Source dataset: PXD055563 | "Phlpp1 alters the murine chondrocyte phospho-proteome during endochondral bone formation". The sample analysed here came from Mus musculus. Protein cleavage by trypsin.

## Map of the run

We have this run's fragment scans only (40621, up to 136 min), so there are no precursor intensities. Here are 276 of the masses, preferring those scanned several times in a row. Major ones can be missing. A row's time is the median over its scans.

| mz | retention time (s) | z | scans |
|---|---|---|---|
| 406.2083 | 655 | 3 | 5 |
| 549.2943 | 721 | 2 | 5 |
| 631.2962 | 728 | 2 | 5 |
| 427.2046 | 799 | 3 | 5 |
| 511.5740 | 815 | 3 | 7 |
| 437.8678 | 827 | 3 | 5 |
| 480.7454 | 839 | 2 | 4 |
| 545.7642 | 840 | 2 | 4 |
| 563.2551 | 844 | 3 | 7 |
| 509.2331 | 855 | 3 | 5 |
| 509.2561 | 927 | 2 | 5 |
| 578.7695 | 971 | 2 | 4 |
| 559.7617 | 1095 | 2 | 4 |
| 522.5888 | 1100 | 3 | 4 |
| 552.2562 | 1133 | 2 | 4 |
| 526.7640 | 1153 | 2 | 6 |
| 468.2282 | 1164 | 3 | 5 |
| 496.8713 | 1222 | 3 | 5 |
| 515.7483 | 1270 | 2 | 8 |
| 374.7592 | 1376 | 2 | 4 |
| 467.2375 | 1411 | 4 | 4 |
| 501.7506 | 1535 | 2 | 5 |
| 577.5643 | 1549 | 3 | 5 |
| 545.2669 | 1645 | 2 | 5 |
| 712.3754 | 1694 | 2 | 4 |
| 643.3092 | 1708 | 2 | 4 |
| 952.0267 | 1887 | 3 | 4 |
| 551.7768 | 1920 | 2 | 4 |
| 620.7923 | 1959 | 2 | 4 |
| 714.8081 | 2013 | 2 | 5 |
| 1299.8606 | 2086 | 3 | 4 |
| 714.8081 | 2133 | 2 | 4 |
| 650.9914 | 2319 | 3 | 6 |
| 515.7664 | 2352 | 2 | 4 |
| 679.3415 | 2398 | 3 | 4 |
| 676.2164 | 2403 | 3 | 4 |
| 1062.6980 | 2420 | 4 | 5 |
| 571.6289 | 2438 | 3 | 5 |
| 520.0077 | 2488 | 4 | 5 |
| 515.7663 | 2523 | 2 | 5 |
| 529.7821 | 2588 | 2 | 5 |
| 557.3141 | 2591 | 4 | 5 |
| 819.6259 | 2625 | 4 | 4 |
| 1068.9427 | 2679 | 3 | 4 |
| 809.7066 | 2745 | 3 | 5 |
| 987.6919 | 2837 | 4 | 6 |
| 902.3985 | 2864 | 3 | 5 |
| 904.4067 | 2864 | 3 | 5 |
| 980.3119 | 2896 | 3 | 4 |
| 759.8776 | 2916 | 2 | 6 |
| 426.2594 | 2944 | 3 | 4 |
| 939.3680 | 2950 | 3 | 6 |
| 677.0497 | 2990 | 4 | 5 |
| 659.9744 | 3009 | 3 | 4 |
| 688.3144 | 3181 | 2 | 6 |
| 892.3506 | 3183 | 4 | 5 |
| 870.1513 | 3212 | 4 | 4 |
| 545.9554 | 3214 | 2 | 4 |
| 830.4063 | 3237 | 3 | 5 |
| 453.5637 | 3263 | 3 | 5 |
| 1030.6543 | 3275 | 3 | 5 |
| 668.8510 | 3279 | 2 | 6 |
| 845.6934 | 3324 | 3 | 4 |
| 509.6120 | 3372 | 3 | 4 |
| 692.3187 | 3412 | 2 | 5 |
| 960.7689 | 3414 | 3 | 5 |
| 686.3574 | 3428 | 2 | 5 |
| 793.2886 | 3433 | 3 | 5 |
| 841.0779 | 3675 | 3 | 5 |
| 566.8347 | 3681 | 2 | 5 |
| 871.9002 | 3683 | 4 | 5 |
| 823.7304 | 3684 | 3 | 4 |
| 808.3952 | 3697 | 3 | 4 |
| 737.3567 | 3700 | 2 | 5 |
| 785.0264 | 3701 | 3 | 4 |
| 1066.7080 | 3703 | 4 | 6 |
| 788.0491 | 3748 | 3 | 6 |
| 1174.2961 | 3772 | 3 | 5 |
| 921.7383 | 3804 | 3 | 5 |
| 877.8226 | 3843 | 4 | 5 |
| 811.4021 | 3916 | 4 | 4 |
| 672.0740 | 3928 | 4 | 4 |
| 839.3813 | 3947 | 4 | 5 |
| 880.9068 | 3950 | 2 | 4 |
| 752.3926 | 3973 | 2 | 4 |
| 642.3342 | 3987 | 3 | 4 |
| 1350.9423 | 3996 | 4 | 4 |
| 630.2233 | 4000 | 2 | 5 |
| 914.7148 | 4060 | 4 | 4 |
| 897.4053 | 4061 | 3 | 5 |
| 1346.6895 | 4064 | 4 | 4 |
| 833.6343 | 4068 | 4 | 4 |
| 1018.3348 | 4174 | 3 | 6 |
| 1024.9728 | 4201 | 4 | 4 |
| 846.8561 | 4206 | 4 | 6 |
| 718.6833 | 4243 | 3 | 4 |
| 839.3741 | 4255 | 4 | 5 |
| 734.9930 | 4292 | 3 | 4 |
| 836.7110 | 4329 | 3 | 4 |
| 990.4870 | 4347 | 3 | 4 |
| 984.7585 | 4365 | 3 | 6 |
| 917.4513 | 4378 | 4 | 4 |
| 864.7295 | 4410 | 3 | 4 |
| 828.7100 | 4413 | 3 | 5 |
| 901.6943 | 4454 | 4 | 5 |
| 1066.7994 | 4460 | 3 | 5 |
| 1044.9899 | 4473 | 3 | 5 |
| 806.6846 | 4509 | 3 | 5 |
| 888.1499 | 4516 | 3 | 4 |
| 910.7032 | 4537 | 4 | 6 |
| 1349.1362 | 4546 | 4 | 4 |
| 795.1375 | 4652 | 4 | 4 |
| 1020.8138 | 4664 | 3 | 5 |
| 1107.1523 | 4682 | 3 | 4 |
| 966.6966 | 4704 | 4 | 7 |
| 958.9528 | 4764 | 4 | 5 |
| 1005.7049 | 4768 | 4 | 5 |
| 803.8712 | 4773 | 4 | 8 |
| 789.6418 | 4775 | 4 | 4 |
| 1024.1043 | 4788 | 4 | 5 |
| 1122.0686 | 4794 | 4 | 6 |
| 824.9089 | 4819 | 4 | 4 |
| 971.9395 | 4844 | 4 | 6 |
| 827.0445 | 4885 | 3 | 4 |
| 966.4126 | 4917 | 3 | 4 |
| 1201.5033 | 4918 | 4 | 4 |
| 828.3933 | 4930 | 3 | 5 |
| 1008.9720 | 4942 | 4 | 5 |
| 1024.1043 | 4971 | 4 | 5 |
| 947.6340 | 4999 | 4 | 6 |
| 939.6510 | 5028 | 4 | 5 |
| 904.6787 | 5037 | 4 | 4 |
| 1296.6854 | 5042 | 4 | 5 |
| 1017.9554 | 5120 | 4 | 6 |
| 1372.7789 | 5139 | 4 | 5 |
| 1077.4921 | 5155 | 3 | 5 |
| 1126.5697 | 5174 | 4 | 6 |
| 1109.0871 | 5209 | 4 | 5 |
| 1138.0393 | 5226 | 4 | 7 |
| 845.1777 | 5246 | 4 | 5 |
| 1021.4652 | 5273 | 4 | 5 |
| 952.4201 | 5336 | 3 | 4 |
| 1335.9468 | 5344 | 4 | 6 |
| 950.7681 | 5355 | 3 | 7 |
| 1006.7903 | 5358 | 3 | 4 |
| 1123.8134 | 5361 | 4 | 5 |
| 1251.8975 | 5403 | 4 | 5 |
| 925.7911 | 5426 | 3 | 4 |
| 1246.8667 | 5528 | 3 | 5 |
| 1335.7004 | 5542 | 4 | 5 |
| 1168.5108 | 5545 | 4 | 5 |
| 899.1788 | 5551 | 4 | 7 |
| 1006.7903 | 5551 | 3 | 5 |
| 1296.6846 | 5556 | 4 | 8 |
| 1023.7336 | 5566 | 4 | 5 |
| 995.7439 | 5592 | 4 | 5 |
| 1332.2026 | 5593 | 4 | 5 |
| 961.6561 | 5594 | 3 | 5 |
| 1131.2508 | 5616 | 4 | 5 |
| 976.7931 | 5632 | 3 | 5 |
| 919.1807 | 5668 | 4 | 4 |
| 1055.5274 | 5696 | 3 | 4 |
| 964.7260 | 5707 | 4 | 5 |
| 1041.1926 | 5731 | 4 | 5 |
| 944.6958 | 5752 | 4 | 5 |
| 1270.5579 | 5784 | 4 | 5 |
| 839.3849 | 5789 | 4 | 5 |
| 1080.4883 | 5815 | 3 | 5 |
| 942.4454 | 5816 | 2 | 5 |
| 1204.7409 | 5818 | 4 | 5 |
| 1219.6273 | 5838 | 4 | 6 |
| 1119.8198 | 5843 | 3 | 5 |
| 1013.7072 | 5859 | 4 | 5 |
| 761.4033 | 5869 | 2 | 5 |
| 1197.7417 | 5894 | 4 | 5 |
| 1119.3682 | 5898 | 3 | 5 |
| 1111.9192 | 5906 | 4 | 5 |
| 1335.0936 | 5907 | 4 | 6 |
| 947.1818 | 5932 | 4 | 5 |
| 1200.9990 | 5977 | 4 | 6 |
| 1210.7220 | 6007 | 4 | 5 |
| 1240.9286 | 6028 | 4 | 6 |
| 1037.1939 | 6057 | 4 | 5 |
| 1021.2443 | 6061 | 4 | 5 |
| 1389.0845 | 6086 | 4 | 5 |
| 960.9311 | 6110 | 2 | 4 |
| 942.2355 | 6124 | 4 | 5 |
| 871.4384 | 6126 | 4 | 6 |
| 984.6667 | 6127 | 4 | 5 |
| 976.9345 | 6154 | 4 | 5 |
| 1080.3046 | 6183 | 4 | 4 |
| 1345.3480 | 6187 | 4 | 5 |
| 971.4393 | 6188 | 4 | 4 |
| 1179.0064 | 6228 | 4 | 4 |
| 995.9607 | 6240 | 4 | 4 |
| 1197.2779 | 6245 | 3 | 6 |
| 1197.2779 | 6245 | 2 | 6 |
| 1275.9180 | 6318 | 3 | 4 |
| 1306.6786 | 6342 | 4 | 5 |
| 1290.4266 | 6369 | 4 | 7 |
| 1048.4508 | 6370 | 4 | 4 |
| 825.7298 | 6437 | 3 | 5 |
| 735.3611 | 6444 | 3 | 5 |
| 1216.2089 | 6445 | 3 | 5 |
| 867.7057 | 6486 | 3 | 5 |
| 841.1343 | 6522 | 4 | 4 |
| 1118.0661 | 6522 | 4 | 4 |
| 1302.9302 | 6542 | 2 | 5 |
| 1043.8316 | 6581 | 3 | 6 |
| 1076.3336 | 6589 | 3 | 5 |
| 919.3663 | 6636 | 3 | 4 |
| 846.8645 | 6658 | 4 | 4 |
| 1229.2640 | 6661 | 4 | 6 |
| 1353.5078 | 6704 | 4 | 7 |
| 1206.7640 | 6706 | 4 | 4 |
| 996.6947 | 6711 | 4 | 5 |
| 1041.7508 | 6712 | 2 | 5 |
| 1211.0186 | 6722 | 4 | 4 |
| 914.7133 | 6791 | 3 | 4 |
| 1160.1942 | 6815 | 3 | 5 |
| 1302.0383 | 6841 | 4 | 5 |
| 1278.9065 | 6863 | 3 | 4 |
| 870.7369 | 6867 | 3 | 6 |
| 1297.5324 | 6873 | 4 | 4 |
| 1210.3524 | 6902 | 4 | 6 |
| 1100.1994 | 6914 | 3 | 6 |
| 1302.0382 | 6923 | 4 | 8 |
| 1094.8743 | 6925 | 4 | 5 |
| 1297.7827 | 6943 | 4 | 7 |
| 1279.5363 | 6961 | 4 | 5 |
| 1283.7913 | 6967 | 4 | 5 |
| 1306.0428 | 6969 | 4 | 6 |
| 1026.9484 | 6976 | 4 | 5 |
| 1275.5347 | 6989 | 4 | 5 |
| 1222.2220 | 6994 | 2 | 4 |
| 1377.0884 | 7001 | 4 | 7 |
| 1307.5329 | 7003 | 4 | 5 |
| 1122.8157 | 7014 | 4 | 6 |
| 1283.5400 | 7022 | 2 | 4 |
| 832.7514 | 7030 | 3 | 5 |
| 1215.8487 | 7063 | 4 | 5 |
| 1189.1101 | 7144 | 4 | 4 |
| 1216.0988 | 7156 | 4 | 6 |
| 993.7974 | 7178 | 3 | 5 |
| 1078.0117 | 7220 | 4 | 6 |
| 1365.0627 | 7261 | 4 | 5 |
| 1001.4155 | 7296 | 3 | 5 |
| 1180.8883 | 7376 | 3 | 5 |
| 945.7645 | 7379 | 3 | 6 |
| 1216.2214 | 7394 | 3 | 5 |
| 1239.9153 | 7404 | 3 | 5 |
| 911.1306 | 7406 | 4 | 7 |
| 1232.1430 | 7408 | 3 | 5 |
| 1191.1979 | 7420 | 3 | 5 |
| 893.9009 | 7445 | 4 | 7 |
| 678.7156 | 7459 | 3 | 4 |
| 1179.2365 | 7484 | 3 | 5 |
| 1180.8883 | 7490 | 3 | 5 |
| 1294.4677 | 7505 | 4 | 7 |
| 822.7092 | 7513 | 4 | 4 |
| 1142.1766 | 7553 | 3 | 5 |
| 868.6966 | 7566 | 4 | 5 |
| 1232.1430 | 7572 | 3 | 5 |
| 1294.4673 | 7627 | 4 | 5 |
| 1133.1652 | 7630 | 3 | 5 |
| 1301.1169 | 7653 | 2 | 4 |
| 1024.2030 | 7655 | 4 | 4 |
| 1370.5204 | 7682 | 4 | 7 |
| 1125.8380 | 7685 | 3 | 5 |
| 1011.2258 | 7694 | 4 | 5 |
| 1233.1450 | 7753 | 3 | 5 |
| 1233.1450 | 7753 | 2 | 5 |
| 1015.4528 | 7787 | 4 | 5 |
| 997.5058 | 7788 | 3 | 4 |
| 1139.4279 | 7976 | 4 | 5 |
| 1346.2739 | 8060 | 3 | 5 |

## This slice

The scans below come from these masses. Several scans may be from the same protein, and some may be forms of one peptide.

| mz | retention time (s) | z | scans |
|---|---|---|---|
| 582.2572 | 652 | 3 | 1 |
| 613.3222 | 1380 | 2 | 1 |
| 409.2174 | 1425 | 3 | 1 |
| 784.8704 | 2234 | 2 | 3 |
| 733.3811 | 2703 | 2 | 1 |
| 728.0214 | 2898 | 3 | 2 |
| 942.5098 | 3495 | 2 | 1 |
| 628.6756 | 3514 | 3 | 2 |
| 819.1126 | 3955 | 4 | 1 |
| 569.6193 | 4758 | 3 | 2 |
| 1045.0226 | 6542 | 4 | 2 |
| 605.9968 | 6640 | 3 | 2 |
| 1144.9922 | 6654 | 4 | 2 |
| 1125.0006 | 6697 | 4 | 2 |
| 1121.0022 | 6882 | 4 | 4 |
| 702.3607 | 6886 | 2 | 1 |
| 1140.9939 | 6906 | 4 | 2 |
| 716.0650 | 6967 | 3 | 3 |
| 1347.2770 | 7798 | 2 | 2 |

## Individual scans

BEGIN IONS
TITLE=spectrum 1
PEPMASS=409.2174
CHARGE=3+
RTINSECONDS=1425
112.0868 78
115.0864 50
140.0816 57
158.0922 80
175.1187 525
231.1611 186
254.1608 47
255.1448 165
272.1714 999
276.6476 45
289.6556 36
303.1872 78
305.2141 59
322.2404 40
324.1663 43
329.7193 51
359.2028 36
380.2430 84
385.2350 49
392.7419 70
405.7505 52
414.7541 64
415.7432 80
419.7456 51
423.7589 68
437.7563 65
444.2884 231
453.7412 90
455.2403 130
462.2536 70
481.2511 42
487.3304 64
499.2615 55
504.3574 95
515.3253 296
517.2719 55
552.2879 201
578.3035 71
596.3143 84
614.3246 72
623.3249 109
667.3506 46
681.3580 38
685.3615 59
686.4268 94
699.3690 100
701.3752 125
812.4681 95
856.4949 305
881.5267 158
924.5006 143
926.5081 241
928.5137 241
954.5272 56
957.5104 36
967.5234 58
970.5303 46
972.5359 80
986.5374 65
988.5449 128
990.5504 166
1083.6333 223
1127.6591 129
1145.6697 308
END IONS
Best hit: (tmtpro)-RAPGT(ph)SPR - 65%; or (tmtpro)-RAPGTS(ph)PR - 35%
Same sequence; the site is what is uncertain.
Marked peaks (first sequence):
- 112.0868: immonium R-NH3
- 158.0922: y1-NH3
- 175.1187: y1
- 231.1611: b1²⁺
- 254.1608: y2-H2O
- 255.1448: y2-NH3
- 272.1714: y2
- 305.2141: intact tag
- 359.2028: y3
- 385.2350: b5-H3PO4²⁺
- 499.2615: y5-H3PO4
- 504.3574: a2
- 515.3253: b2-NH3
- 596.3143: y6-H3PO4
- 667.3506: y7-H3PO4
- 686.4268: b4
- 856.4949: b6-H3PO4

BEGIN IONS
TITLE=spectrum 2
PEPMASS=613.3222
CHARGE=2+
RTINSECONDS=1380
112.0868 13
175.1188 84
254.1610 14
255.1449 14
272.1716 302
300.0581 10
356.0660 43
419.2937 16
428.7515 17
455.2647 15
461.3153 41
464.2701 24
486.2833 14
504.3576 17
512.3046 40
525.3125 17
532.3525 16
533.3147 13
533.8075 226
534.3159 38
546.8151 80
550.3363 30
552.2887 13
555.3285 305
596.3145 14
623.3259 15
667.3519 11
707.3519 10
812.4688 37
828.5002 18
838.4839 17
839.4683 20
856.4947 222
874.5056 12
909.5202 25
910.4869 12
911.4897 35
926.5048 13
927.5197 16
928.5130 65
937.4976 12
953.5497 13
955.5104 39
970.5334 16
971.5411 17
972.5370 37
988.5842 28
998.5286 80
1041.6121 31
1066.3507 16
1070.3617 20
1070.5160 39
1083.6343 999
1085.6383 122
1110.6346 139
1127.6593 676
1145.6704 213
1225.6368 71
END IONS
Best hit: (tmtpro)-RAPGTS(ph)PR - 95%
Marked peaks:
- 112.0868: immonium R-NH3
- 175.1188: y1
- 254.1610: y2-H2O
- 255.1449: y2-NH3
- 272.1716: y2
- 428.7515: b6-H3PO4²⁺
- 461.3153: b1
- 504.3576: a2
- 532.3525: b2
- 596.3145: y6-H3PO4
- 667.3519: y7-H3PO4
- 856.4947: b6-H3PO4
- 953.5497: b7-H3PO4
- 1225.6368: parent

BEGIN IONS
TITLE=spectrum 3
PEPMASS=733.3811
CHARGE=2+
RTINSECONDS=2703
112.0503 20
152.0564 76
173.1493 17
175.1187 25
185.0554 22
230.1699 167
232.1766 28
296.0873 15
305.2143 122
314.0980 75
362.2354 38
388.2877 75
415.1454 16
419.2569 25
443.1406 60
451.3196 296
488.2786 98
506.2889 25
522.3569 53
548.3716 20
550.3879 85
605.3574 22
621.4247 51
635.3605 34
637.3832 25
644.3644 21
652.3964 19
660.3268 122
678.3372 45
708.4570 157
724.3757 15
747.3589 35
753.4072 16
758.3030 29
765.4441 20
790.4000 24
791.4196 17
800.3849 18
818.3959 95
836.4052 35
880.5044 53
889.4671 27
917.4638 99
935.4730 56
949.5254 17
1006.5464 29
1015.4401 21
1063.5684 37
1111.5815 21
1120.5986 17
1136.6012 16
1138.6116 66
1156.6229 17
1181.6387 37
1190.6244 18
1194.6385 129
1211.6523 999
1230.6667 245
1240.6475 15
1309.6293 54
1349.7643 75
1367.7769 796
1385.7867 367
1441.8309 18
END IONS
Best hit: (tmtpro)-GGS(ph)GDSAVK(tmtpro) - 99%
Marked peaks:
- 305.2143: intact tag
- 362.2354: b1
- 419.2569: b2
- 451.3196: y1
- 488.2786: b3-H3PO4
- 550.3879: y2
- 621.4247: y3
- 660.3268: b5-H3PO4
- 708.4570: y4
- 724.3757: parent-H2O²⁺
- 747.3589: b6-H3PO4
- 758.3030: b5
- 818.3959: b7-H3PO4
- 880.5044: y6
- 917.4638: b8-H3PO4
- 949.5254: y7-H3PO4
- 1006.5464: y8-H3PO4
- 1015.4401: b8

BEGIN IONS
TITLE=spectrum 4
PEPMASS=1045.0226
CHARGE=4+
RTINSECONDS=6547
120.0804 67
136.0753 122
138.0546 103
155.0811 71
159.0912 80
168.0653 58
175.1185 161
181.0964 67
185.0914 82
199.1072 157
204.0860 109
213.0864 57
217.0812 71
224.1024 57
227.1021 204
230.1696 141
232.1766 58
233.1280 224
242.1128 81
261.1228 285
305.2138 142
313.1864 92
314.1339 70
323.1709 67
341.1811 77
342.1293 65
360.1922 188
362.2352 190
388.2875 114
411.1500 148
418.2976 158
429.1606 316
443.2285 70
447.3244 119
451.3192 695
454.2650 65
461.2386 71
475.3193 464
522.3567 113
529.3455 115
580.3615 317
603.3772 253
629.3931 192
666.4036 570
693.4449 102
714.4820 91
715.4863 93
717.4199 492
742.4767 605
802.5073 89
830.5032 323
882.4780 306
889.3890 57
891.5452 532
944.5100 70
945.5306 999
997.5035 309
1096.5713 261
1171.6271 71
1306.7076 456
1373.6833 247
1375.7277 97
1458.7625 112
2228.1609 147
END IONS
Best hit: (tmtpro)-GIQNIDPESDPYVTPGSVLGGTTTS(ph)PIVDTDHQLLR - 75%; or (tmtpro)-GIQNIDPESDPYVT(ph)PGSVLGGTTTSPIVDTDHQLLR - 5%; or anything else - 20%
Same sequence; the site is what is uncertain.
Marked peaks (first sequence):
- 136.0753: immonium Y
- 155.0811: PG internal
- 175.1185: y1
- 181.0964: TP-H2O internal
- 185.0914: DP-CO internal
- 199.1072: TP internal
- 213.0864: DP internal
- 217.0812: ES internal
- 224.1024: PGS-H2O internal
- 227.1021: PE internal
- 233.1280: PY-CO internal
- 242.1128: PGS internal
- 261.1228: PY internal
- 305.2138: intact tag
- 314.1339: PES internal
- 341.1811: PGSV internal
- 342.1293: DPE internal
- 360.1922: PYV internal
- 362.2352: b1
- 429.1606: DPES internal
- 447.3244: a2
- 454.2650: PGSVL internal
- 461.2386: PYVT internal
- 475.3193: b2
- 529.3455: y4
- 603.3772: b3
- 666.4036: y5
- 717.4199: b4
- 802.5073: a5
- 830.5032: b5
- 882.4780: y7
- 945.5306: b6
- 997.5035: y8
- 1096.5713: y9
- 1171.6271: b8
- 1306.7076: y11
- 1373.6833: b10
- 1375.7277: y12-H3PO4

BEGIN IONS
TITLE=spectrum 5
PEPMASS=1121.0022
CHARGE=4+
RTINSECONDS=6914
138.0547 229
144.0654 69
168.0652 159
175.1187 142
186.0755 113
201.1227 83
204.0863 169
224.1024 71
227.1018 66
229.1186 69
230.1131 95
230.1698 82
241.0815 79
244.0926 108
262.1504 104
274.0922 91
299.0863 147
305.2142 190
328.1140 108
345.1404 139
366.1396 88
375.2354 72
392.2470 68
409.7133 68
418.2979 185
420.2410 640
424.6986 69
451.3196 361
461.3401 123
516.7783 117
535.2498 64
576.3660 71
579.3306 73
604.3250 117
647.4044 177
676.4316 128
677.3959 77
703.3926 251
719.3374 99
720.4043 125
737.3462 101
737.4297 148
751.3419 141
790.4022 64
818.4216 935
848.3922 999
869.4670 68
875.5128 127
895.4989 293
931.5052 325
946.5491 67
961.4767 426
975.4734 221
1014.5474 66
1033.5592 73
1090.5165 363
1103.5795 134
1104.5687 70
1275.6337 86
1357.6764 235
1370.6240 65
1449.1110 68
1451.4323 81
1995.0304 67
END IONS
Best hit: (tmtpro)-DPSVDITQDLVDESEEERFDDMSS(ph)PGLELPSC(cam)ELSR - 60%; or (tmtpro)-DPSVDITQDLVDESEEERFDDMS(ph)SPGLELPSC(cam)ELSR - 15%; or (tmtpro)-DPSVDITQDLVDES(ph)EEERFDDMSSPGLELPSC(cam)ELSR - 15%
Same sequence; the site is what is uncertain.
Marked peaks (first sequence):
- 175.1187: y1
- 201.1227: LS internal
- 229.1186: DI internal
- 230.1131: TQ internal
- 244.0926: QD internal
- 262.1504: y2
- 305.2142: intact tag
- 345.1404: TQD internal
- 375.2354: y3
- 392.2470: a1
- 420.2410: b1
- 424.6986: y7²⁺
- 604.3250: b3
- 703.3926: b4
- 751.3419: y6
- 818.4216: b5
- 848.3922: y7
- 931.5052: b6
- 961.4767: y8
- 1014.5474: b7-H2O
- 1090.5165: y9
- 1275.6337: b9
- 1357.6764: y12

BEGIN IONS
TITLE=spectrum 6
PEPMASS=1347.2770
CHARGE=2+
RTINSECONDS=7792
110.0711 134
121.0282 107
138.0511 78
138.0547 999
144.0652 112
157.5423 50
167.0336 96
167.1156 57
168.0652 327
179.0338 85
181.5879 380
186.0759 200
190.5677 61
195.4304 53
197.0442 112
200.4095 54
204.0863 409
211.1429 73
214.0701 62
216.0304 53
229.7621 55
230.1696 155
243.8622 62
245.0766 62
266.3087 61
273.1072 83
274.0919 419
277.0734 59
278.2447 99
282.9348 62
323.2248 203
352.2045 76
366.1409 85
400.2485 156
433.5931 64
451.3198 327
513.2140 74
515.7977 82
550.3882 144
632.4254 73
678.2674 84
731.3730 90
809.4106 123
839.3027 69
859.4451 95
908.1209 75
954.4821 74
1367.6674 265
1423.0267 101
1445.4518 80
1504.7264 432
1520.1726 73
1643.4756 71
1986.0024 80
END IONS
Best hit: none found

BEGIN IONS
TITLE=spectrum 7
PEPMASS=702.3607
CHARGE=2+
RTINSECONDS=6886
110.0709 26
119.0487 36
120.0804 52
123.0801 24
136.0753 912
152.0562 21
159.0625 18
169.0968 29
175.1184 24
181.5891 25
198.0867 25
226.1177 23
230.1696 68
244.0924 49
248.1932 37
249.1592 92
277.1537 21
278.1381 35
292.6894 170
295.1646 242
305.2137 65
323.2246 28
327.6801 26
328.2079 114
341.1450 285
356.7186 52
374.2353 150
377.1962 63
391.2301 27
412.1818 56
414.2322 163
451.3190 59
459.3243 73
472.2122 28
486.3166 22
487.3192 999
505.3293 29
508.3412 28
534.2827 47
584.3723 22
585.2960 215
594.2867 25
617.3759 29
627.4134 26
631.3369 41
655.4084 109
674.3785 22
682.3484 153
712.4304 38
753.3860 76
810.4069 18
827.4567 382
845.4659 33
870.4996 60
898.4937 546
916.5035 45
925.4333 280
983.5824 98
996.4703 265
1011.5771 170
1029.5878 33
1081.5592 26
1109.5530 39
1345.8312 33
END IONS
Best hit: (tmtpro)-S(ph)LPAGDALYL - 99%
Marked peaks:
- 136.0753: immonium Y
- 169.0968: PA internal
- 226.1177: PAG internal
- 244.0924: AGD internal
- 277.1537: y2-H2O
- 295.1646: y2
- 305.2137: intact tag
- 341.1450: PAGD internal
- 412.1818: PAGDA internal
- 472.2122: b1
- 487.3192: b2-H3PO4
- 584.3723: b3-H3PO4
- 585.2960: b2
- 655.4084: b4-H3PO4
- 682.3484: b3
- 712.4304: b5-H3PO4
- 753.3860: b4
- 810.4069: b5
- 827.4567: b6-H3PO4
- 898.4937: b7-H3PO4
- 925.4333: b6
- 996.4703: b7
- 1011.5771: b8-H3PO4
- 1081.5592: a8
- 1109.5530: b8

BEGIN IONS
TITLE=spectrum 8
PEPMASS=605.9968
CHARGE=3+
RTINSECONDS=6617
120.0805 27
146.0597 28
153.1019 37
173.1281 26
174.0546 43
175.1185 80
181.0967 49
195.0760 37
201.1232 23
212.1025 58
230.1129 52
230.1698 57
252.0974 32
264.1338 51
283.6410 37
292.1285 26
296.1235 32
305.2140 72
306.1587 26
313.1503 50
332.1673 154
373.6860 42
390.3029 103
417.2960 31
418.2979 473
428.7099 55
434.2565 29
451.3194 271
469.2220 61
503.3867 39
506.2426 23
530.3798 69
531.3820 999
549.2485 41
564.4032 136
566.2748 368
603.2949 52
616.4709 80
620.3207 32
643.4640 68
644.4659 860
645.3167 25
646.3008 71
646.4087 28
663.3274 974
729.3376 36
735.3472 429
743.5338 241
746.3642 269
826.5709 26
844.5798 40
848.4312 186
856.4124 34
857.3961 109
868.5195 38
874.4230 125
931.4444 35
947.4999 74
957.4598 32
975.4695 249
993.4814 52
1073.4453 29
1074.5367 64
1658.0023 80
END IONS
Best hit: (tmtpro)-ILIVTQT(ph)PPYMR - 99%
Marked peaks:
- 173.1281: VT-CO internal
- 175.1185: y1
- 201.1232: VT internal
- 212.1025: TQ-H2O internal
- 230.1129: TQ internal
- 283.6410: y4²⁺
- 305.2140: intact tag
- 306.1587: y2
- 332.1673: y5²⁺
- 373.6860: y6-H3PO4²⁺
- 390.3029: a1
- 418.2979: b1
- 469.2220: y3
- 503.3867: a2
- 531.3820: b2
- 549.2485: y4-NH3
- 566.2748: y4
- 616.4709: a3
- 644.4659: b3
- 646.3008: y5-NH3
- 663.3274: y5
- 743.5338: b4
- 746.3642: y6-H3PO4
- 826.5709: b5-H2O
- 844.5798: b5
- 874.4230: y7-H3PO4
- 975.4695: y8-H3PO4
- 1073.4453: y8
- 1074.5367: y9-H3PO4

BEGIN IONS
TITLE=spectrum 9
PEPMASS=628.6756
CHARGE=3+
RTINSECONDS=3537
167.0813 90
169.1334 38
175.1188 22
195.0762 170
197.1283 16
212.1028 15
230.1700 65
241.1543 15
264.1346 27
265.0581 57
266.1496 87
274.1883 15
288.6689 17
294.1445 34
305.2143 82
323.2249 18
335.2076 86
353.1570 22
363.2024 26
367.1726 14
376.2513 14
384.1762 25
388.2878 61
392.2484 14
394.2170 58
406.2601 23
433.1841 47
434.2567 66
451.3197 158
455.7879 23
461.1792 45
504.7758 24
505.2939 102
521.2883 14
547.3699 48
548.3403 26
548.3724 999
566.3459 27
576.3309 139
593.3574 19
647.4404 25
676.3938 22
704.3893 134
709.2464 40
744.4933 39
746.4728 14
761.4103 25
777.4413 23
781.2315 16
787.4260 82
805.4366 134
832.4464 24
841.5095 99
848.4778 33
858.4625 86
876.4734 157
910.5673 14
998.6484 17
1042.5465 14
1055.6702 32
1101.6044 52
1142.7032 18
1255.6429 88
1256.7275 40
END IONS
Best hit: (tmtpro)-EAAQTAPS(ph)PVPK(tmtpro) - 99%
Marked peaks:
- 169.1334: PV-CO internal
- 197.1283: PV internal
- 265.0581: PS(ph) internal
- 305.2143: intact tag
- 406.2601: a1
- 434.2567: b1
- 451.3197: y1
- 455.7879: y6-H3PO4²⁺
- 461.1792: PS(ph)PV internal
- 504.7758: y6²⁺
- 505.2939: b2
- 548.3403: a3
- 548.3724: y2
- 576.3309: b3
- 647.4404: y3
- 676.3938: a4
- 704.3893: b4
- 744.4933: y4
- 777.4413: a5
- 787.4260: b5-H2O
- 805.4366: b5
- 848.4778: a6
- 858.4625: b6-H2O
- 876.4734: b6
- 910.5673: y6-H3PO4
- 1042.5465: b8-H3PO4

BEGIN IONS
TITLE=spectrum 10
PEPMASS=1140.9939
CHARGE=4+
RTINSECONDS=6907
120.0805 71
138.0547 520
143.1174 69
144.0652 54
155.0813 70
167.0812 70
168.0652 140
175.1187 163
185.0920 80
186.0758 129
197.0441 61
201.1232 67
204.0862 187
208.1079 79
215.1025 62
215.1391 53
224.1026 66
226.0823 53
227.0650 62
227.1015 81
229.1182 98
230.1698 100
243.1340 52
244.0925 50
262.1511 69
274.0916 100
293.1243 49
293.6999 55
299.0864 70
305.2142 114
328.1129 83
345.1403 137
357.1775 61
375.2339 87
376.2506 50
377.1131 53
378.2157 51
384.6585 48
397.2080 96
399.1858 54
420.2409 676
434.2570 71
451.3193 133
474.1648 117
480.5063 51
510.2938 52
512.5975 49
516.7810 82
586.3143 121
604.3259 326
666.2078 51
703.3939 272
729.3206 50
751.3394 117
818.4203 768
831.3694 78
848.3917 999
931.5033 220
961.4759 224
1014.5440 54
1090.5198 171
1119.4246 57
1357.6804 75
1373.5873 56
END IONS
Best hit: (tmtpro)-DPSVDITQDLVDESEEERFDDMS(ph)S(ph)PGLELPSC(cam)ELSR - 40%; or (tmtpro)-DPSVDITQDLVDES(ph)EEERFDDMSS(ph)PGLELPSC(cam)ELSR - 25%; or (tmtpro)-DPSVDIT(ph)QDLVDESEEERFDDMSS(ph)PGLELPSC(cam)ELSR - 10%; or (tmtpro)-DPSVDITQDLVDES(ph)EEERFDDMS(ph)SPGLELPSC(cam)ELSR - 10%; or anything else - 15%
Same sequence; the site is what is uncertain.
Marked peaks (first sequence):
- 120.0805: immonium F
- 155.0813: PG internal
- 167.0812: PS-H2O internal
- 175.1187: y1
- 185.0920: PS internal
- 201.1232: LS internal
- 215.1025: VD internal
- 215.1391: IT internal
- 229.1182: DI internal
- 243.1340: LE internal
- 244.0925: QD internal
- 262.1511: y2
- 305.2142: intact tag
- 345.1403: TQD internal
- 357.1775: QDL internal
- 375.2339: y3
- 377.1131: SC(cam)E internal
- 397.2080: PGLE internal
- 399.1858: PSVD internal
- 420.2409: b1
- 474.1648: PSC(cam)E internal
- 510.2938: PGLEL internal
- 586.3143: b3-H2O
- 604.3259: b3
- 703.3939: b4
- 751.3394: y6
- 818.4203: b5
- 831.3694: y7-NH3
- 848.3917: y7
- 931.5033: b6
- 961.4759: y8
- 1014.5440: b7-H2O
- 1090.5198: y9
- 1357.6804: y12

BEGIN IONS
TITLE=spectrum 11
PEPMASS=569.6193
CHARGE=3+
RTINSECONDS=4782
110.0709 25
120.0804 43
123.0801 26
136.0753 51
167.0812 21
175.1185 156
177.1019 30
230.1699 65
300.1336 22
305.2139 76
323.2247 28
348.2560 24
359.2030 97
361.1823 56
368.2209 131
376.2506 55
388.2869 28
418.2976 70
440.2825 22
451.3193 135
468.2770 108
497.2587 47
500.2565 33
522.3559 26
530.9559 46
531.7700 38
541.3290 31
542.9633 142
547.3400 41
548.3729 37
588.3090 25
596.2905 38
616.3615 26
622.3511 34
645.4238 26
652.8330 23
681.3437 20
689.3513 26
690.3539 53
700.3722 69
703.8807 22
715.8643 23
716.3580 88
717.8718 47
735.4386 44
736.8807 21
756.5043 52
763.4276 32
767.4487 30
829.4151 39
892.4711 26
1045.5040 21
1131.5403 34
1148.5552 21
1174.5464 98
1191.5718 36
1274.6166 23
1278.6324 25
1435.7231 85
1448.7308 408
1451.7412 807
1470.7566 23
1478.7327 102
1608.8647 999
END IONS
Best hit: (tmtpro)-LES(ph)FESLRGER - 99%
Marked peaks:
- 120.0804: immonium F
- 175.1185: y1
- 305.2139: intact tag
- 359.2030: y6²⁺
- 361.1823: y3
- 418.2976: b1
- 497.2587: y8²⁺
- 500.2565: y4-NH3
- 531.7700: y9-H3PO4²⁺
- 547.3400: b2
- 596.2905: y10-H3PO4²⁺
- 616.3615: b3-H3PO4
- 700.3722: y6-NH3
- 763.4276: b4-H3PO4
- 829.4151: y7-NH3
- 892.4711: b5-H3PO4
- 1191.5718: y10-H3PO4

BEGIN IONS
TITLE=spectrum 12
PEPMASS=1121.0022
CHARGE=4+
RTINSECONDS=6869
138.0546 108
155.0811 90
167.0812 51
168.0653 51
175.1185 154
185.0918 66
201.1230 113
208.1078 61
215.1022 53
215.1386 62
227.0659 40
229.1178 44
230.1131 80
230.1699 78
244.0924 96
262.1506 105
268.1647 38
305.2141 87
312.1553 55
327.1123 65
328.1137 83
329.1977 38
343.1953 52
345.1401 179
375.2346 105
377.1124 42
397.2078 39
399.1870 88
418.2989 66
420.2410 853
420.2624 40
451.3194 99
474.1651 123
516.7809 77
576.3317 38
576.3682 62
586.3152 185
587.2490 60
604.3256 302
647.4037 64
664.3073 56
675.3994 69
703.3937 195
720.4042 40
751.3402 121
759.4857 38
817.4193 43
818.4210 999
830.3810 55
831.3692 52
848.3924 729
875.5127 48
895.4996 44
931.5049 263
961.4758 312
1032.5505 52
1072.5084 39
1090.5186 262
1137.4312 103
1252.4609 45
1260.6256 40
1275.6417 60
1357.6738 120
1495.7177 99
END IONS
Best hit: (tmtpro)-DPSVDITQDLVDESEEERFDDMSS(ph)PGLELPSC(cam)ELSR - 55%; or (tmtpro)-DPSVDITQDLVDESEEERFDDMS(ph)SPGLELPSC(cam)ELSR - 20%; or (tmtpro)-DPSVDITQDLVDES(ph)EEERFDDMSSPGLELPSC(cam)ELSR - 15%
Same sequence; the site is what is uncertain.
Marked peaks (first sequence):
- 155.0811: PG internal
- 167.0812: PS-H2O internal
- 175.1185: y1
- 185.0918: PS internal
- 201.1230: LS internal
- 215.1022: VD internal
- 215.1386: IT internal
- 229.1178: DI internal
- 230.1131: TQ internal
- 244.0924: QD internal
- 262.1506: y2
- 268.1647: PGL internal
- 305.2141: intact tag
- 343.1953: ITQ internal
- 345.1401: TQD internal
- 375.2346: y3
- 377.1124: SC(cam)E internal
- 397.2078: PGLE internal
- 399.1870: PSVD internal
- 420.2410: b1
- 474.1651: PSC(cam)E internal
- 576.3317: a3
- 586.3152: b3-H2O
- 587.2490: PSC(cam)EL internal
- 604.3256: b3
- 664.3073: y5
- 675.3994: a4
- 703.3937: b4
- 751.3402: y6
- 818.4210: b5
- 830.3810: y7-H2O
- 831.3692: y7-NH3
- 848.3924: y7
- 931.5049: b6
- 961.4758: y8
- 1032.5505: b7
- 1072.5084: y9-H2O
- 1090.5186: y9
- 1260.6256: y11
- 1275.6417: b9
- 1357.6738: y12

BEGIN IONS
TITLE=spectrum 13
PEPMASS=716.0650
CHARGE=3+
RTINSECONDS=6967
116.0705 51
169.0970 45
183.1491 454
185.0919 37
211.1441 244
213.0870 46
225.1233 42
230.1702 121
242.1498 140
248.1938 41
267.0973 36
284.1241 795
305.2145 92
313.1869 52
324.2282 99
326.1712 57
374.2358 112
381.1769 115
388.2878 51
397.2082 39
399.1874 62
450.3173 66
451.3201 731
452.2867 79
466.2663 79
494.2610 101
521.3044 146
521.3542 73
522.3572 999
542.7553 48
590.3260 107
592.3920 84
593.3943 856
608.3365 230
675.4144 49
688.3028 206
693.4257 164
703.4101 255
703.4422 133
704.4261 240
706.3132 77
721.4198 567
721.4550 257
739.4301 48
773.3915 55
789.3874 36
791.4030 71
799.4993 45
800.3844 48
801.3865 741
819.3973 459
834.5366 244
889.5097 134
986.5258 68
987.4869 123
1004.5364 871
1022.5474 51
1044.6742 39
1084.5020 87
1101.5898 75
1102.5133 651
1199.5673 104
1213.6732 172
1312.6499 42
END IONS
Best hit: (tmtpro)-S(ph)FSLPADPILQAAK(tmtpro) - 99%
Marked peaks:
- 169.0970: PA internal
- 183.1491: LP-CO internal
- 185.0919: DP-CO internal
- 211.1441: LP internal
- 213.0870: DP internal
- 242.1498: LQ internal
- 284.1241: PAD internal
- 305.2145: intact tag
- 313.1869: LQA internal
- 324.2282: PIL internal
- 326.1712: DPI internal
- 381.1769: PADP internal
- 397.2082: LPAD internal
- 451.3201: y1
- 452.2867: PILQ internal
- 494.2610: PADPI internal
- 521.3044: b2-H3PO4
- 522.3572: y2
- 593.3943: y3
- 608.3365: b3-H3PO4
- 688.3028: b3-H2O
- 703.4422: y4-H2O
- 704.4261: y4-NH3
- 706.3132: b3
- 721.4198: b4-H3PO4
- 721.4550: y4
- 791.4030: a4
- 801.3865: b4-H2O
- 819.3973: b4
- 834.5366: y5
- 889.5097: b6-H3PO4
- 987.4869: b6
- 1004.5364: b7-H3PO4
- 1044.6742: y7
- 1084.5020: b7-H2O
- 1101.5898: b8-H3PO4
- 1102.5133: b7
- 1199.5673: b8
- 1312.6499: b9

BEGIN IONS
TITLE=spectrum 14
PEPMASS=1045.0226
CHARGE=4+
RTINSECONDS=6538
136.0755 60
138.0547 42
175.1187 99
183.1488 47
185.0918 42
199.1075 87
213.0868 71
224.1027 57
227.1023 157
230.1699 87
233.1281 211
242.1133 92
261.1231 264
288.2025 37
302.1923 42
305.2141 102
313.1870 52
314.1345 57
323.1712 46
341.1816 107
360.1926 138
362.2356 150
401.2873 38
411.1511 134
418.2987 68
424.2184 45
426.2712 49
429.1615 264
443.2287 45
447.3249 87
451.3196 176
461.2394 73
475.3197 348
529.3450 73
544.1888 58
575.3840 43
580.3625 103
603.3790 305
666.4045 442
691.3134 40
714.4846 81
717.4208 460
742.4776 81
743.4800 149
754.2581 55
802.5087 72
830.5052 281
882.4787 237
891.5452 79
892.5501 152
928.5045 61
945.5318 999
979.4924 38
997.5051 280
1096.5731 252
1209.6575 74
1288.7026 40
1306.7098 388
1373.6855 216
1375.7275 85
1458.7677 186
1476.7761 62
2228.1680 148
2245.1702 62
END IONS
Best hit: (tmtpro)-GIQNIDPESDPYVTPGSVLGGTTTS(ph)PIVDTDHQLLR - 95%
Marked peaks:
- 136.0755: immonium Y
- 175.1187: y1
- 185.0918: DP-CO internal
- 199.1075: TP internal
- 213.0868: DP internal
- 224.1027: PGS-H2O internal
- 227.1023: PE internal
- 233.1281: PY-CO internal
- 242.1133: PGS internal
- 261.1231: PY internal
- 288.2025: y2
- 305.2141: intact tag
- 314.1345: PES internal
- 341.1816: PGSV internal
- 360.1926: PYV internal
- 362.2356: b1
- 401.2873: y3
- 429.1615: DPES internal
- 447.3249: a2
- 461.2394: PYVT internal
- 475.3197: b2
- 529.3450: y4
- 575.3840: a3
- 603.3790: b3
- 666.4045: y5
- 717.4208: b4
- 802.5087: a5
- 830.5052: b5
- 882.4787: y7
- 928.5045: b6-NH3
- 945.5318: b6
- 979.4924: y8-H2O
- 997.5051: y8
- 1096.5731: y9
- 1209.6575: y10
- 1288.7026: y11-H2O
- 1306.7098: y11
- 1373.6855: b10
- 1375.7275: y12-H3PO4
- 1476.7761: y13-H3PO4

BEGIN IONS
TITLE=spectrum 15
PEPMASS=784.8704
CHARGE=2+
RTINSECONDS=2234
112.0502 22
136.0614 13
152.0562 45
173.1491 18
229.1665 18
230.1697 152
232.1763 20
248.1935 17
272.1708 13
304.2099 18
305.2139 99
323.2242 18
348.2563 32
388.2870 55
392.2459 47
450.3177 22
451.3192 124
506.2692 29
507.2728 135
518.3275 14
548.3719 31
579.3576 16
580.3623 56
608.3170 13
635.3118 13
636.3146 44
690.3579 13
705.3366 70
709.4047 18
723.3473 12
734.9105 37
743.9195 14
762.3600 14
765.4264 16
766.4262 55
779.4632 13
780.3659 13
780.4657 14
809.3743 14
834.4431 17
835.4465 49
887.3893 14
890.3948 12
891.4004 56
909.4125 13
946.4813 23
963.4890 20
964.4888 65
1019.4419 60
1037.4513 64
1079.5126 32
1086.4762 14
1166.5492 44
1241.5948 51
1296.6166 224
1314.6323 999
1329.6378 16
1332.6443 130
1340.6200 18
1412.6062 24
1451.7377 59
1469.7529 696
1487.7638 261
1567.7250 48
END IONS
Best hit: (tmtpro)-SDES(ph)GEEK(tmtpro) - 99%
Marked peaks:
- 305.2139: intact tag
- 392.2459: b1
- 451.3192: y1
- 507.2728: b2
- 580.3623: y2
- 608.3170: a3
- 636.3146: b3
- 705.3366: b4-H3PO4
- 709.4047: y3
- 762.3600: b5-H3PO4
- 766.4262: y4
- 835.4465: y5-H3PO4
- 891.4004: b6-H3PO4
- 964.4888: y6-H3PO4
- 1079.5126: y7-H3PO4

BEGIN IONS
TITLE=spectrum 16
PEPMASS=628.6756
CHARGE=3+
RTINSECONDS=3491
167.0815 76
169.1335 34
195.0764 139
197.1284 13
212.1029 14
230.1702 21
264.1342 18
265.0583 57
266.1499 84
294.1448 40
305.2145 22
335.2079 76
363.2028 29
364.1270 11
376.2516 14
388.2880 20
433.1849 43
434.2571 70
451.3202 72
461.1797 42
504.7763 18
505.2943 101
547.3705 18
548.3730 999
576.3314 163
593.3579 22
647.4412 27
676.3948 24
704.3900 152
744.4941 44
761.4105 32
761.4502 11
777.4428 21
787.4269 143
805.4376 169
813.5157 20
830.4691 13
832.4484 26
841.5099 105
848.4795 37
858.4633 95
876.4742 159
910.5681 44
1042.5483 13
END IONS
Same precursor as scan 9. The peaks in common include that scan's b4, b5, b6, y1, y2, y3, y4 and y6²⁺.
Best hit: (tmtpro)-EAAQTAPS(ph)PVPK(tmtpro) - 99%
Marked peaks:
- 169.1335: PV-CO internal
- 197.1284: PV internal
- 265.0583: PS(ph) internal
- 305.2145: intact tag
- 364.1270: S(ph)PV internal
- 434.2571: b1
- 451.3202: y1
- 461.1797: PS(ph)PV internal
- 504.7763: y6²⁺
- 505.2943: b2
- 548.3730: y2
- 576.3314: b3
- 647.4412: y3
- 676.3948: a4
- 704.3900: b4
- 744.4941: y4
- 777.4428: a5
- 787.4269: b5-H2O
- 805.4376: b5
- 813.5157: y5-H3PO4
- 848.4795: a6
- 858.4633: b6-H2O
- 876.4742: b6
- 910.5681: y6-H3PO4
- 1042.5483: b8-H3PO4

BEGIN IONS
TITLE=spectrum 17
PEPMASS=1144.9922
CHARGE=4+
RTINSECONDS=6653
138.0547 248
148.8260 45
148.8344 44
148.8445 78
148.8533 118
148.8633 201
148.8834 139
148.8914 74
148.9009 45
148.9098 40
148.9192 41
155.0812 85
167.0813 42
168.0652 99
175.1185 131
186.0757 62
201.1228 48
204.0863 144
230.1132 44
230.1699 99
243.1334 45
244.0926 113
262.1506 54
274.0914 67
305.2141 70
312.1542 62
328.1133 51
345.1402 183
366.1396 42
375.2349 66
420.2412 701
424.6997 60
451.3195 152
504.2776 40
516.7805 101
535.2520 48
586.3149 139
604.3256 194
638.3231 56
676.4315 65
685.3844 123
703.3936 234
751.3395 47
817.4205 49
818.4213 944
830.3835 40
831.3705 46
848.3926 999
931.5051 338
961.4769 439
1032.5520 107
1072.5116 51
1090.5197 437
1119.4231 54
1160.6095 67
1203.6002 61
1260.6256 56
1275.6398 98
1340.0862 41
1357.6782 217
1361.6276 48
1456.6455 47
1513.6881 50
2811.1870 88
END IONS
Best hit: (tmtpro)-DPSVDITQDLVDESEEERFDDM(ox)S(ph)S(ph)PGLELPSC(cam)ELSR - 50%; or (tmtpro)-DPSVDITQDLVDES(ph)EEERFDDM(ox)SS(ph)PGLELPSC(cam)ELSR - 35%; or (tmtpro)-DPSVDITQDLVDES(ph)EEERFDDM(ox)S(ph)SPGLELPSC(cam)ELSR - 10%
Same sequence; the site is what is uncertain.
Marked peaks (first sequence):
- 155.0812: PG internal
- 175.1185: y1
- 201.1228: LS internal
- 230.1132: TQ internal
- 243.1334: LE internal
- 244.0926: QD internal
- 262.1506: y2
- 305.2141: intact tag
- 345.1402: TQD internal
- 375.2349: y3
- 420.2412: b1
- 424.6997: y7²⁺
- 504.2776: y4
- 586.3149: b3-H2O
- 604.3256: b3
- 685.3844: b4-H2O
- 703.3936: b4
- 751.3395: y6
- 818.4213: b5
- 830.3835: y7-H2O
- 831.3705: y7-NH3
- 848.3926: y7
- 931.5051: b6
- 961.4769: y8
- 1032.5520: b7
- 1072.5116: y9-H2O
- 1090.5197: y9
- 1160.6095: b8
- 1203.6002: y10
- 1260.6256: y11
- 1275.6398: b9
- 1357.6782: y12

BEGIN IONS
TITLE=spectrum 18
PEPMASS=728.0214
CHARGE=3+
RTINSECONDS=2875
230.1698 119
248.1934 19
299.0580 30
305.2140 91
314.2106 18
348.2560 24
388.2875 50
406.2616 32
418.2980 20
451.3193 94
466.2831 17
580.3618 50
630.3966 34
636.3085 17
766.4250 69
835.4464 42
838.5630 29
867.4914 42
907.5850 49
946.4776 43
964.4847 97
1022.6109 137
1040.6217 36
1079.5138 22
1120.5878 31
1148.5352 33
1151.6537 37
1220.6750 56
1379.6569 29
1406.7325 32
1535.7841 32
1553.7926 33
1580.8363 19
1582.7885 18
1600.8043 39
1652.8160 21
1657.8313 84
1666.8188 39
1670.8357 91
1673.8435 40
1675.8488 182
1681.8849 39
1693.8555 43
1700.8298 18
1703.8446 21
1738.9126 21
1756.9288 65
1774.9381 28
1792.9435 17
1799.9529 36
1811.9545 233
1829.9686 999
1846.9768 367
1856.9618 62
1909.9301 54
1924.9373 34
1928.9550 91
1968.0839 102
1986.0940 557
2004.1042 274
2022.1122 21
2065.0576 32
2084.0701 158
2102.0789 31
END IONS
Compared with scan 15, the neutral mass is about 613.32 Da heavier. Recurring here: that scan's y1, y2 and y4. Shifted by that mass: scan 15's b2 to 1120.5878 (b4 here).
Best hit: (tmtpro)-TK(tmtpro)S(ph)DES(ph)GEEK(tmtpro) - 90%
Marked peaks:
- 305.2140: intact tag
- 406.2616: b1
- 451.3193: y1
- 580.3618: y2
- 766.4250: y4
- 835.4464: y5-H3PO4
- 838.5630: b2
- 907.5850: b3-H3PO4
- 964.4847: y6-H3PO4
- 1022.6109: b4-H3PO4
- 1079.5138: y7-H3PO4
- 1120.5878: b4
- 1151.6537: b5-H3PO4

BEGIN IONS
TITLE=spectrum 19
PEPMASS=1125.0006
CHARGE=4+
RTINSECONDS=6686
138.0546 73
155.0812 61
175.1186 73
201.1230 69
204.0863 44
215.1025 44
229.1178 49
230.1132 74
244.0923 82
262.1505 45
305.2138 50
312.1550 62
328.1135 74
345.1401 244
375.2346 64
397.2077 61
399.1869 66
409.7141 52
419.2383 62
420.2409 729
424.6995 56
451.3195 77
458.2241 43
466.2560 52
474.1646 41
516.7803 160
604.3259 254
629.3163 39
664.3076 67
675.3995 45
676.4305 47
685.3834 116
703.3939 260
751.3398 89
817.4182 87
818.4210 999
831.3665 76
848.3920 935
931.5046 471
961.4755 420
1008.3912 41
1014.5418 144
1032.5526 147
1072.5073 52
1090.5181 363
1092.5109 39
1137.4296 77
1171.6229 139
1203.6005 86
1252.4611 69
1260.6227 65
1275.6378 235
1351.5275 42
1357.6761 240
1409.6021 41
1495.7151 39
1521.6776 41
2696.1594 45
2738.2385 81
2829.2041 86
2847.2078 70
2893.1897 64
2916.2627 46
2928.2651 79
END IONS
Best hit: (tmtpro)-DPSVDITQDLVDESEEERFDDM(ox)SS(ph)PGLELPSC(cam)ELSR - 60%; or (tmtpro)-DPSVDITQDLVDESEEERFDDM(ox)S(ph)SPGLELPSC(cam)ELSR - 20%; or (tmtpro)-DPSVDITQDLVDES(ph)EEERFDDM(ox)SSPGLELPSC(cam)ELSR - 20%
Same sequence; the site is what is uncertain.
Marked peaks (first sequence):
- 155.0812: PG internal
- 175.1186: y1
- 201.1230: LS internal
- 215.1025: VD internal
- 229.1178: DI internal
- 230.1132: TQ internal
- 244.0923: QD internal
- 262.1505: y2
- 305.2138: intact tag
- 345.1401: TQD internal
- 375.2346: y3
- 397.2077: PGLE internal
- 399.1869: PSVD internal
- 420.2409: b1
- 424.6995: y7²⁺
- 458.2241: DITQ internal
- 474.1646: PSC(cam)E internal
- 604.3259: b3
- 664.3076: y5
- 675.3995: a4
- 685.3834: b4-H2O
- 703.3939: b4
- 751.3398: y6
- 818.4210: b5
- 831.3665: y7-NH3
- 848.3920: y7
- 931.5046: b6
- 961.4755: y8
- 1014.5418: b7-H2O
- 1032.5526: b7
- 1072.5073: y9-H2O
- 1090.5181: y9
- 1203.6005: y10
- 1260.6227: y11
- 1275.6378: b9
- 1357.6761: y12
- 1521.6776: b24-H3PO4²⁺

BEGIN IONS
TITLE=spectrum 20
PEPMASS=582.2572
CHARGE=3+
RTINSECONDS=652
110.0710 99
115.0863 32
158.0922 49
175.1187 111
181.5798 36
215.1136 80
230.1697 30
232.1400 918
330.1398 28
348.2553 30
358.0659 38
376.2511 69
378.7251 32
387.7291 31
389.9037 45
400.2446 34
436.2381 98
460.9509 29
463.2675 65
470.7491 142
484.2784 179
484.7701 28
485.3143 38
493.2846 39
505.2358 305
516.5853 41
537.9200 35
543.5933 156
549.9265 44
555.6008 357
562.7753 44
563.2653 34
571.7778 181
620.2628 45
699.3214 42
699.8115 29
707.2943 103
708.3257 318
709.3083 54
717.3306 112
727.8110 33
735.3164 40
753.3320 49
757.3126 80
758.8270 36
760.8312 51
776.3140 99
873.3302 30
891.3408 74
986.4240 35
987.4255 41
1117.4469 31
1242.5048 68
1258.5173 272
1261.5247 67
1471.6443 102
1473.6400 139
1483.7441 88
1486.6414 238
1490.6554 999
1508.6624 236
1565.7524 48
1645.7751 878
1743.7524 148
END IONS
Best hit: (tmtpro)-AHSRDS(ph)SDSADGR - 99%
Marked peaks:
- 110.0710: immonium H
- 158.0922: y1-NH3
- 175.1187: y1
- 215.1136: y2-NH3
- 232.1400: y2
- 330.1398: y3-NH3
- 348.2553: a1
- 376.2511: b1
- 378.7251: b4²⁺
- 436.2381: b5²⁺
- 470.7491: b6-H3PO4²⁺
- 485.3143: a2
- 505.2358: y5
- 571.7778: b8-H3PO4²⁺
- 620.2628: y6
- 707.2943: y7
- 708.3257: b11-H3PO4²⁺
- 757.3126: b11²⁺
- 776.3140: y8-H3PO4
- 891.3408: y9-H3PO4

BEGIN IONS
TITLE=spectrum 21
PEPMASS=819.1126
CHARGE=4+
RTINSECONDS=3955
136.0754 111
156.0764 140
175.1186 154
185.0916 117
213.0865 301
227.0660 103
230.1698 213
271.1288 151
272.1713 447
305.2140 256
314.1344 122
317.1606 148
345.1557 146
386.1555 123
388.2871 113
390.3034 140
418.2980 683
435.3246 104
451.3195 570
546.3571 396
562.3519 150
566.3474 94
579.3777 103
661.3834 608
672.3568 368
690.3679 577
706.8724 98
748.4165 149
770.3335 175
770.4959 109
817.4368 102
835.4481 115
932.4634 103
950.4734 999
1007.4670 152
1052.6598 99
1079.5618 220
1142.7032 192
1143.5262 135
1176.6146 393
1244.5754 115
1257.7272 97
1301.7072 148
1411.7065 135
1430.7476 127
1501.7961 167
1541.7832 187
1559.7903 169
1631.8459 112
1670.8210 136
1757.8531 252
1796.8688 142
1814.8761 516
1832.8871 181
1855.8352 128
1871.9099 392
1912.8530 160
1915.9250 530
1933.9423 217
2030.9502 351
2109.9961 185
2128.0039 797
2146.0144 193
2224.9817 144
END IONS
Best hit: (tmtpro)-LQDSSDPDTGS(ph)EEEVSSRLSPPHS(ph)PR - 50%; or (tmtpro)-LQDSSDPDT(ph)GSEEEVSSRLSPPHS(ph)PR - 25%; or (tmtpro)-LQDSSDPDTGS(ph)EEEVSSRLS(ph)PPHSPR - 5%; or (tmtpro)-LQDSSDPDTGSEEEVSSRLS(ph)PPHS(ph)PR - 5%
Same sequence; the site is what is uncertain.
Marked peaks (first sequence):
- 175.1186: y1
- 272.1713: y2
- 305.2140: intact tag
- 314.1344: PDT internal
- 390.3034: a1
- 418.2980: b1
- 546.3571: b2
- 661.3834: b3
- 672.3568: y6-H3PO4
- 748.4165: b4
- 770.3335: y6
- 817.4368: b5-H2O
- 835.4481: b5
- 932.4634: b6-H2O
- 950.4734: b6
- 1301.7072: y12-H3PO4
- 1430.7476: y13-H3PO4
- 1559.7903: y14-H3PO4
- 1855.8352: y16-H3PO4
- 1912.8530: y17-H3PO4

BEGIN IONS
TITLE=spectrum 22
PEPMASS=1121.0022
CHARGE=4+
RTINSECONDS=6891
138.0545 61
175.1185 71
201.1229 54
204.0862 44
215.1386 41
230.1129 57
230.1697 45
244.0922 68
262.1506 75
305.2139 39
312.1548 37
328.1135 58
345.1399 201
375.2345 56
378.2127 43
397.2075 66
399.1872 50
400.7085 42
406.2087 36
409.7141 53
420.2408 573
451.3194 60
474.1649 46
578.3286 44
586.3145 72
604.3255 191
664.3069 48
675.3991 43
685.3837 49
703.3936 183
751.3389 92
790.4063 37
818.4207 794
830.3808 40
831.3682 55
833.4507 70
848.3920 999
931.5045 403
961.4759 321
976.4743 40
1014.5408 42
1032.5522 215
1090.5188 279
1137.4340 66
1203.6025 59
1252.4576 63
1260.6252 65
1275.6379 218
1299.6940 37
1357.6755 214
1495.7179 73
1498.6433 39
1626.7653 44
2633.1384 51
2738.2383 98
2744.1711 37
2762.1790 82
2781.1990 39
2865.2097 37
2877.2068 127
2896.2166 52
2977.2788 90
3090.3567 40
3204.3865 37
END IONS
Best hit: (tmtpro)-DPSVDITQDLVDESEEERFDDMSS(ph)PGLELPSC(cam)ELSR - 65%; or (tmtpro)-DPSVDITQDLVDESEEERFDDMS(ph)SPGLELPSC(cam)ELSR - 20%; or (tmtpro)-DPSVDITQDLVDES(ph)EEERFDDMSSPGLELPSC(cam)ELSR - 15%
Same sequence; the site is what is uncertain.
Marked peaks (first sequence):
- 175.1185: y1
- 201.1229: LS internal
- 215.1386: IT internal
- 230.1129: TQ internal
- 244.0922: QD internal
- 262.1506: y2
- 305.2139: intact tag
- 345.1399: TQD internal
- 375.2345: y3
- 397.2075: PGLE internal
- 399.1872: PSVD internal
- 420.2408: b1
- 474.1649: PSC(cam)E internal
- 586.3145: b3-H2O
- 604.3255: b3
- 664.3069: y5
- 675.3991: a4
- 685.3837: b4-H2O
- 703.3936: b4
- 751.3389: y6
- 818.4207: b5
- 830.3808: y7-H2O
- 831.3682: y7-NH3
- 848.3920: y7
- 931.5045: b6
- 961.4759: y8
- 1014.5408: b7-H2O
- 1032.5522: b7
- 1090.5188: y9
- 1203.6025: y10
- 1260.6252: y11
- 1275.6379: b9
- 1357.6755: y12
- 2781.1990: y24-H3PO4
- 2896.2166: y25-H3PO4

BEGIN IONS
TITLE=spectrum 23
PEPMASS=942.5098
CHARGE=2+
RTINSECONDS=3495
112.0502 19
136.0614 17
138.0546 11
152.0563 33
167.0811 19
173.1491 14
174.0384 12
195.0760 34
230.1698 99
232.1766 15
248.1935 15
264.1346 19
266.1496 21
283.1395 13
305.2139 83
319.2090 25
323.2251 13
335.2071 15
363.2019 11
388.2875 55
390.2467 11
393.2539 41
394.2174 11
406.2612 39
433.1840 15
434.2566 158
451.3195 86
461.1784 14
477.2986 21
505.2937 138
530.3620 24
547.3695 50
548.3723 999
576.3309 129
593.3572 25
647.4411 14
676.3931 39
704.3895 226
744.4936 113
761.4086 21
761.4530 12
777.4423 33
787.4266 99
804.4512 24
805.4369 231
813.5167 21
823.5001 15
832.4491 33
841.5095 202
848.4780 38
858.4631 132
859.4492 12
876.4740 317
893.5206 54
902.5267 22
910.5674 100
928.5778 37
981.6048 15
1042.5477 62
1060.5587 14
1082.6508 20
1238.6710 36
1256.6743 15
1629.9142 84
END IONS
The same neutral mass as scan 9, at another charge. Recurring here: that scan's b3, b4, b5, b6, y1, y2, y3 and y4.
Best hit: (tmtpro)-EAAQTAPS(ph)PVPK(tmtpro) - 99%
Marked peaks:
- 305.2139: intact tag
- 406.2612: a1
- 434.2566: b1
- 451.3195: y1
- 461.1784: PS(ph)PV internal
- 477.2986: a2
- 505.2937: b2
- 530.3620: y2-H2O
- 548.3723: y2
- 576.3309: b3
- 647.4411: y3
- 676.3931: a4
- 704.3895: b4
- 744.4936: y4
- 777.4423: a5
- 787.4266: b5-H2O
- 805.4369: b5
- 813.5167: y5-H3PO4
- 848.4780: a6
- 858.4631: b6-H2O
- 859.4492: b6-NH3
- 876.4740: b6
- 893.5206: parent-H3PO4²⁺
- 910.5674: y6-H3PO4
- 981.6048: y7-H3PO4
- 1042.5477: b8-H3PO4
- 1082.6508: y8-H3PO4
- 1238.6710: b10-H3PO4

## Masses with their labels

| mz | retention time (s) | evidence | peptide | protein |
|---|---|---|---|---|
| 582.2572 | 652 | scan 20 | (tmtpro)-AHSRDS(ph)SDSADGR | Cpsf7 |
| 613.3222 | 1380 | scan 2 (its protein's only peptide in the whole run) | (tmtpro)-RAPGTS(ph)PR | Mllt1 (rests on one peptide) |
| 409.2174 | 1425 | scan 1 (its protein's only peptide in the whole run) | (tmtpro)-RAPGT(ph)SPR (site uncertain) | Mllt1 (rests on one peptide) |
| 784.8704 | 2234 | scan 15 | (tmtpro)-SDES(ph)GEEK(tmtpro) | Larp1 |
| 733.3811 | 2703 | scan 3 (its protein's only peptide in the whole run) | (tmtpro)-GGS(ph)GDSAVK(tmtpro) | Eif3h (rests on one peptide) |
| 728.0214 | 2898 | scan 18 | (tmtpro)-TK(tmtpro)S(ph)DES(ph)GEEK(tmtpro) | Larp1 |
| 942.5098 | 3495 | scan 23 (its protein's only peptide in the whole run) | (tmtpro)-EAAQTAPS(ph)PVPK(tmtpro) | Ccnd3 (rests on one peptide) |
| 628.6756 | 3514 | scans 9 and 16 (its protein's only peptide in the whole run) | (tmtpro)-EAAQTAPS(ph)PVPK(tmtpro) | Ccnd3 (rests on one peptide) |
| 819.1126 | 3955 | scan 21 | (tmtpro)-LQDSSDPDTGS(ph)EEEVSSRLSPPHS(ph)PR (site uncertain) | Arhgef2 |
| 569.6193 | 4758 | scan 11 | (tmtpro)-LES(ph)FESLRGER | Arhgef2 |
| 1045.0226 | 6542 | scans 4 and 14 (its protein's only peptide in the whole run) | (tmtpro)-GIQNIDPESDPYVTPGSVLGGTTTS(ph)PIVDTDHQLLR | Tnrc6b (rests on one peptide) |
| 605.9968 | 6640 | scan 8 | (tmtpro)-ILIVTQT(ph)PPYMR | Larp1 |
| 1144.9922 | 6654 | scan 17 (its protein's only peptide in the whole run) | (tmtpro)-DPSVDITQDLVDESEEERFDDM(ox)S(ph)S(ph)PGLELPSC(cam)ELSR (site uncertain) | Ppp4r3a (rests on one peptide) |
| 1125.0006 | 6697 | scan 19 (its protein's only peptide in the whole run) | (tmtpro)-DPSVDITQDLVDESEEERFDDM(ox)SS(ph)PGLELPSC(cam)ELSR (site uncertain) | Ppp4r3a (rests on one peptide) |
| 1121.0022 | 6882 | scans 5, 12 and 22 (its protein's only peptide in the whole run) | (tmtpro)-DPSVDITQDLVDESEEERFDDMSS(ph)PGLELPSC(cam)ELSR (site uncertain) | Ppp4r3a (rests on one peptide) |
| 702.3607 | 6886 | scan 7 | (tmtpro)-S(ph)LPAGDALYL | Arhgef2 |
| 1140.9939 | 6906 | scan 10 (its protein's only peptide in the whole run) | (tmtpro)-DPSVDITQDLVDESEEERFDDMS(ph)S(ph)PGLELPSC(cam)ELSR (site uncertain) | Ppp4r3a (rests on one peptide) |
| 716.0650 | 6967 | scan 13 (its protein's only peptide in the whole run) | (tmtpro)-S(ph)FSLPADPILQAAK(tmtpro) | Ppp1r3g (rests on one peptide) |
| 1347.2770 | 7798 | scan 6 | no label | - |

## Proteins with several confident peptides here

- Scans 7, 11 and 21: 3 peptides of Rho guanine nucleotide exchange factor 2 (Arhgef2, Q60875). These scans cover residues 644-654, 885-894 and 936-961 of its 985 residues.
- Scans 8, 15 and 18: 3 peptides of La-related protein 1 (Larp1, Q6ZQ58). These scans cover residues 196-205 and 620-631 of its 1072 residues.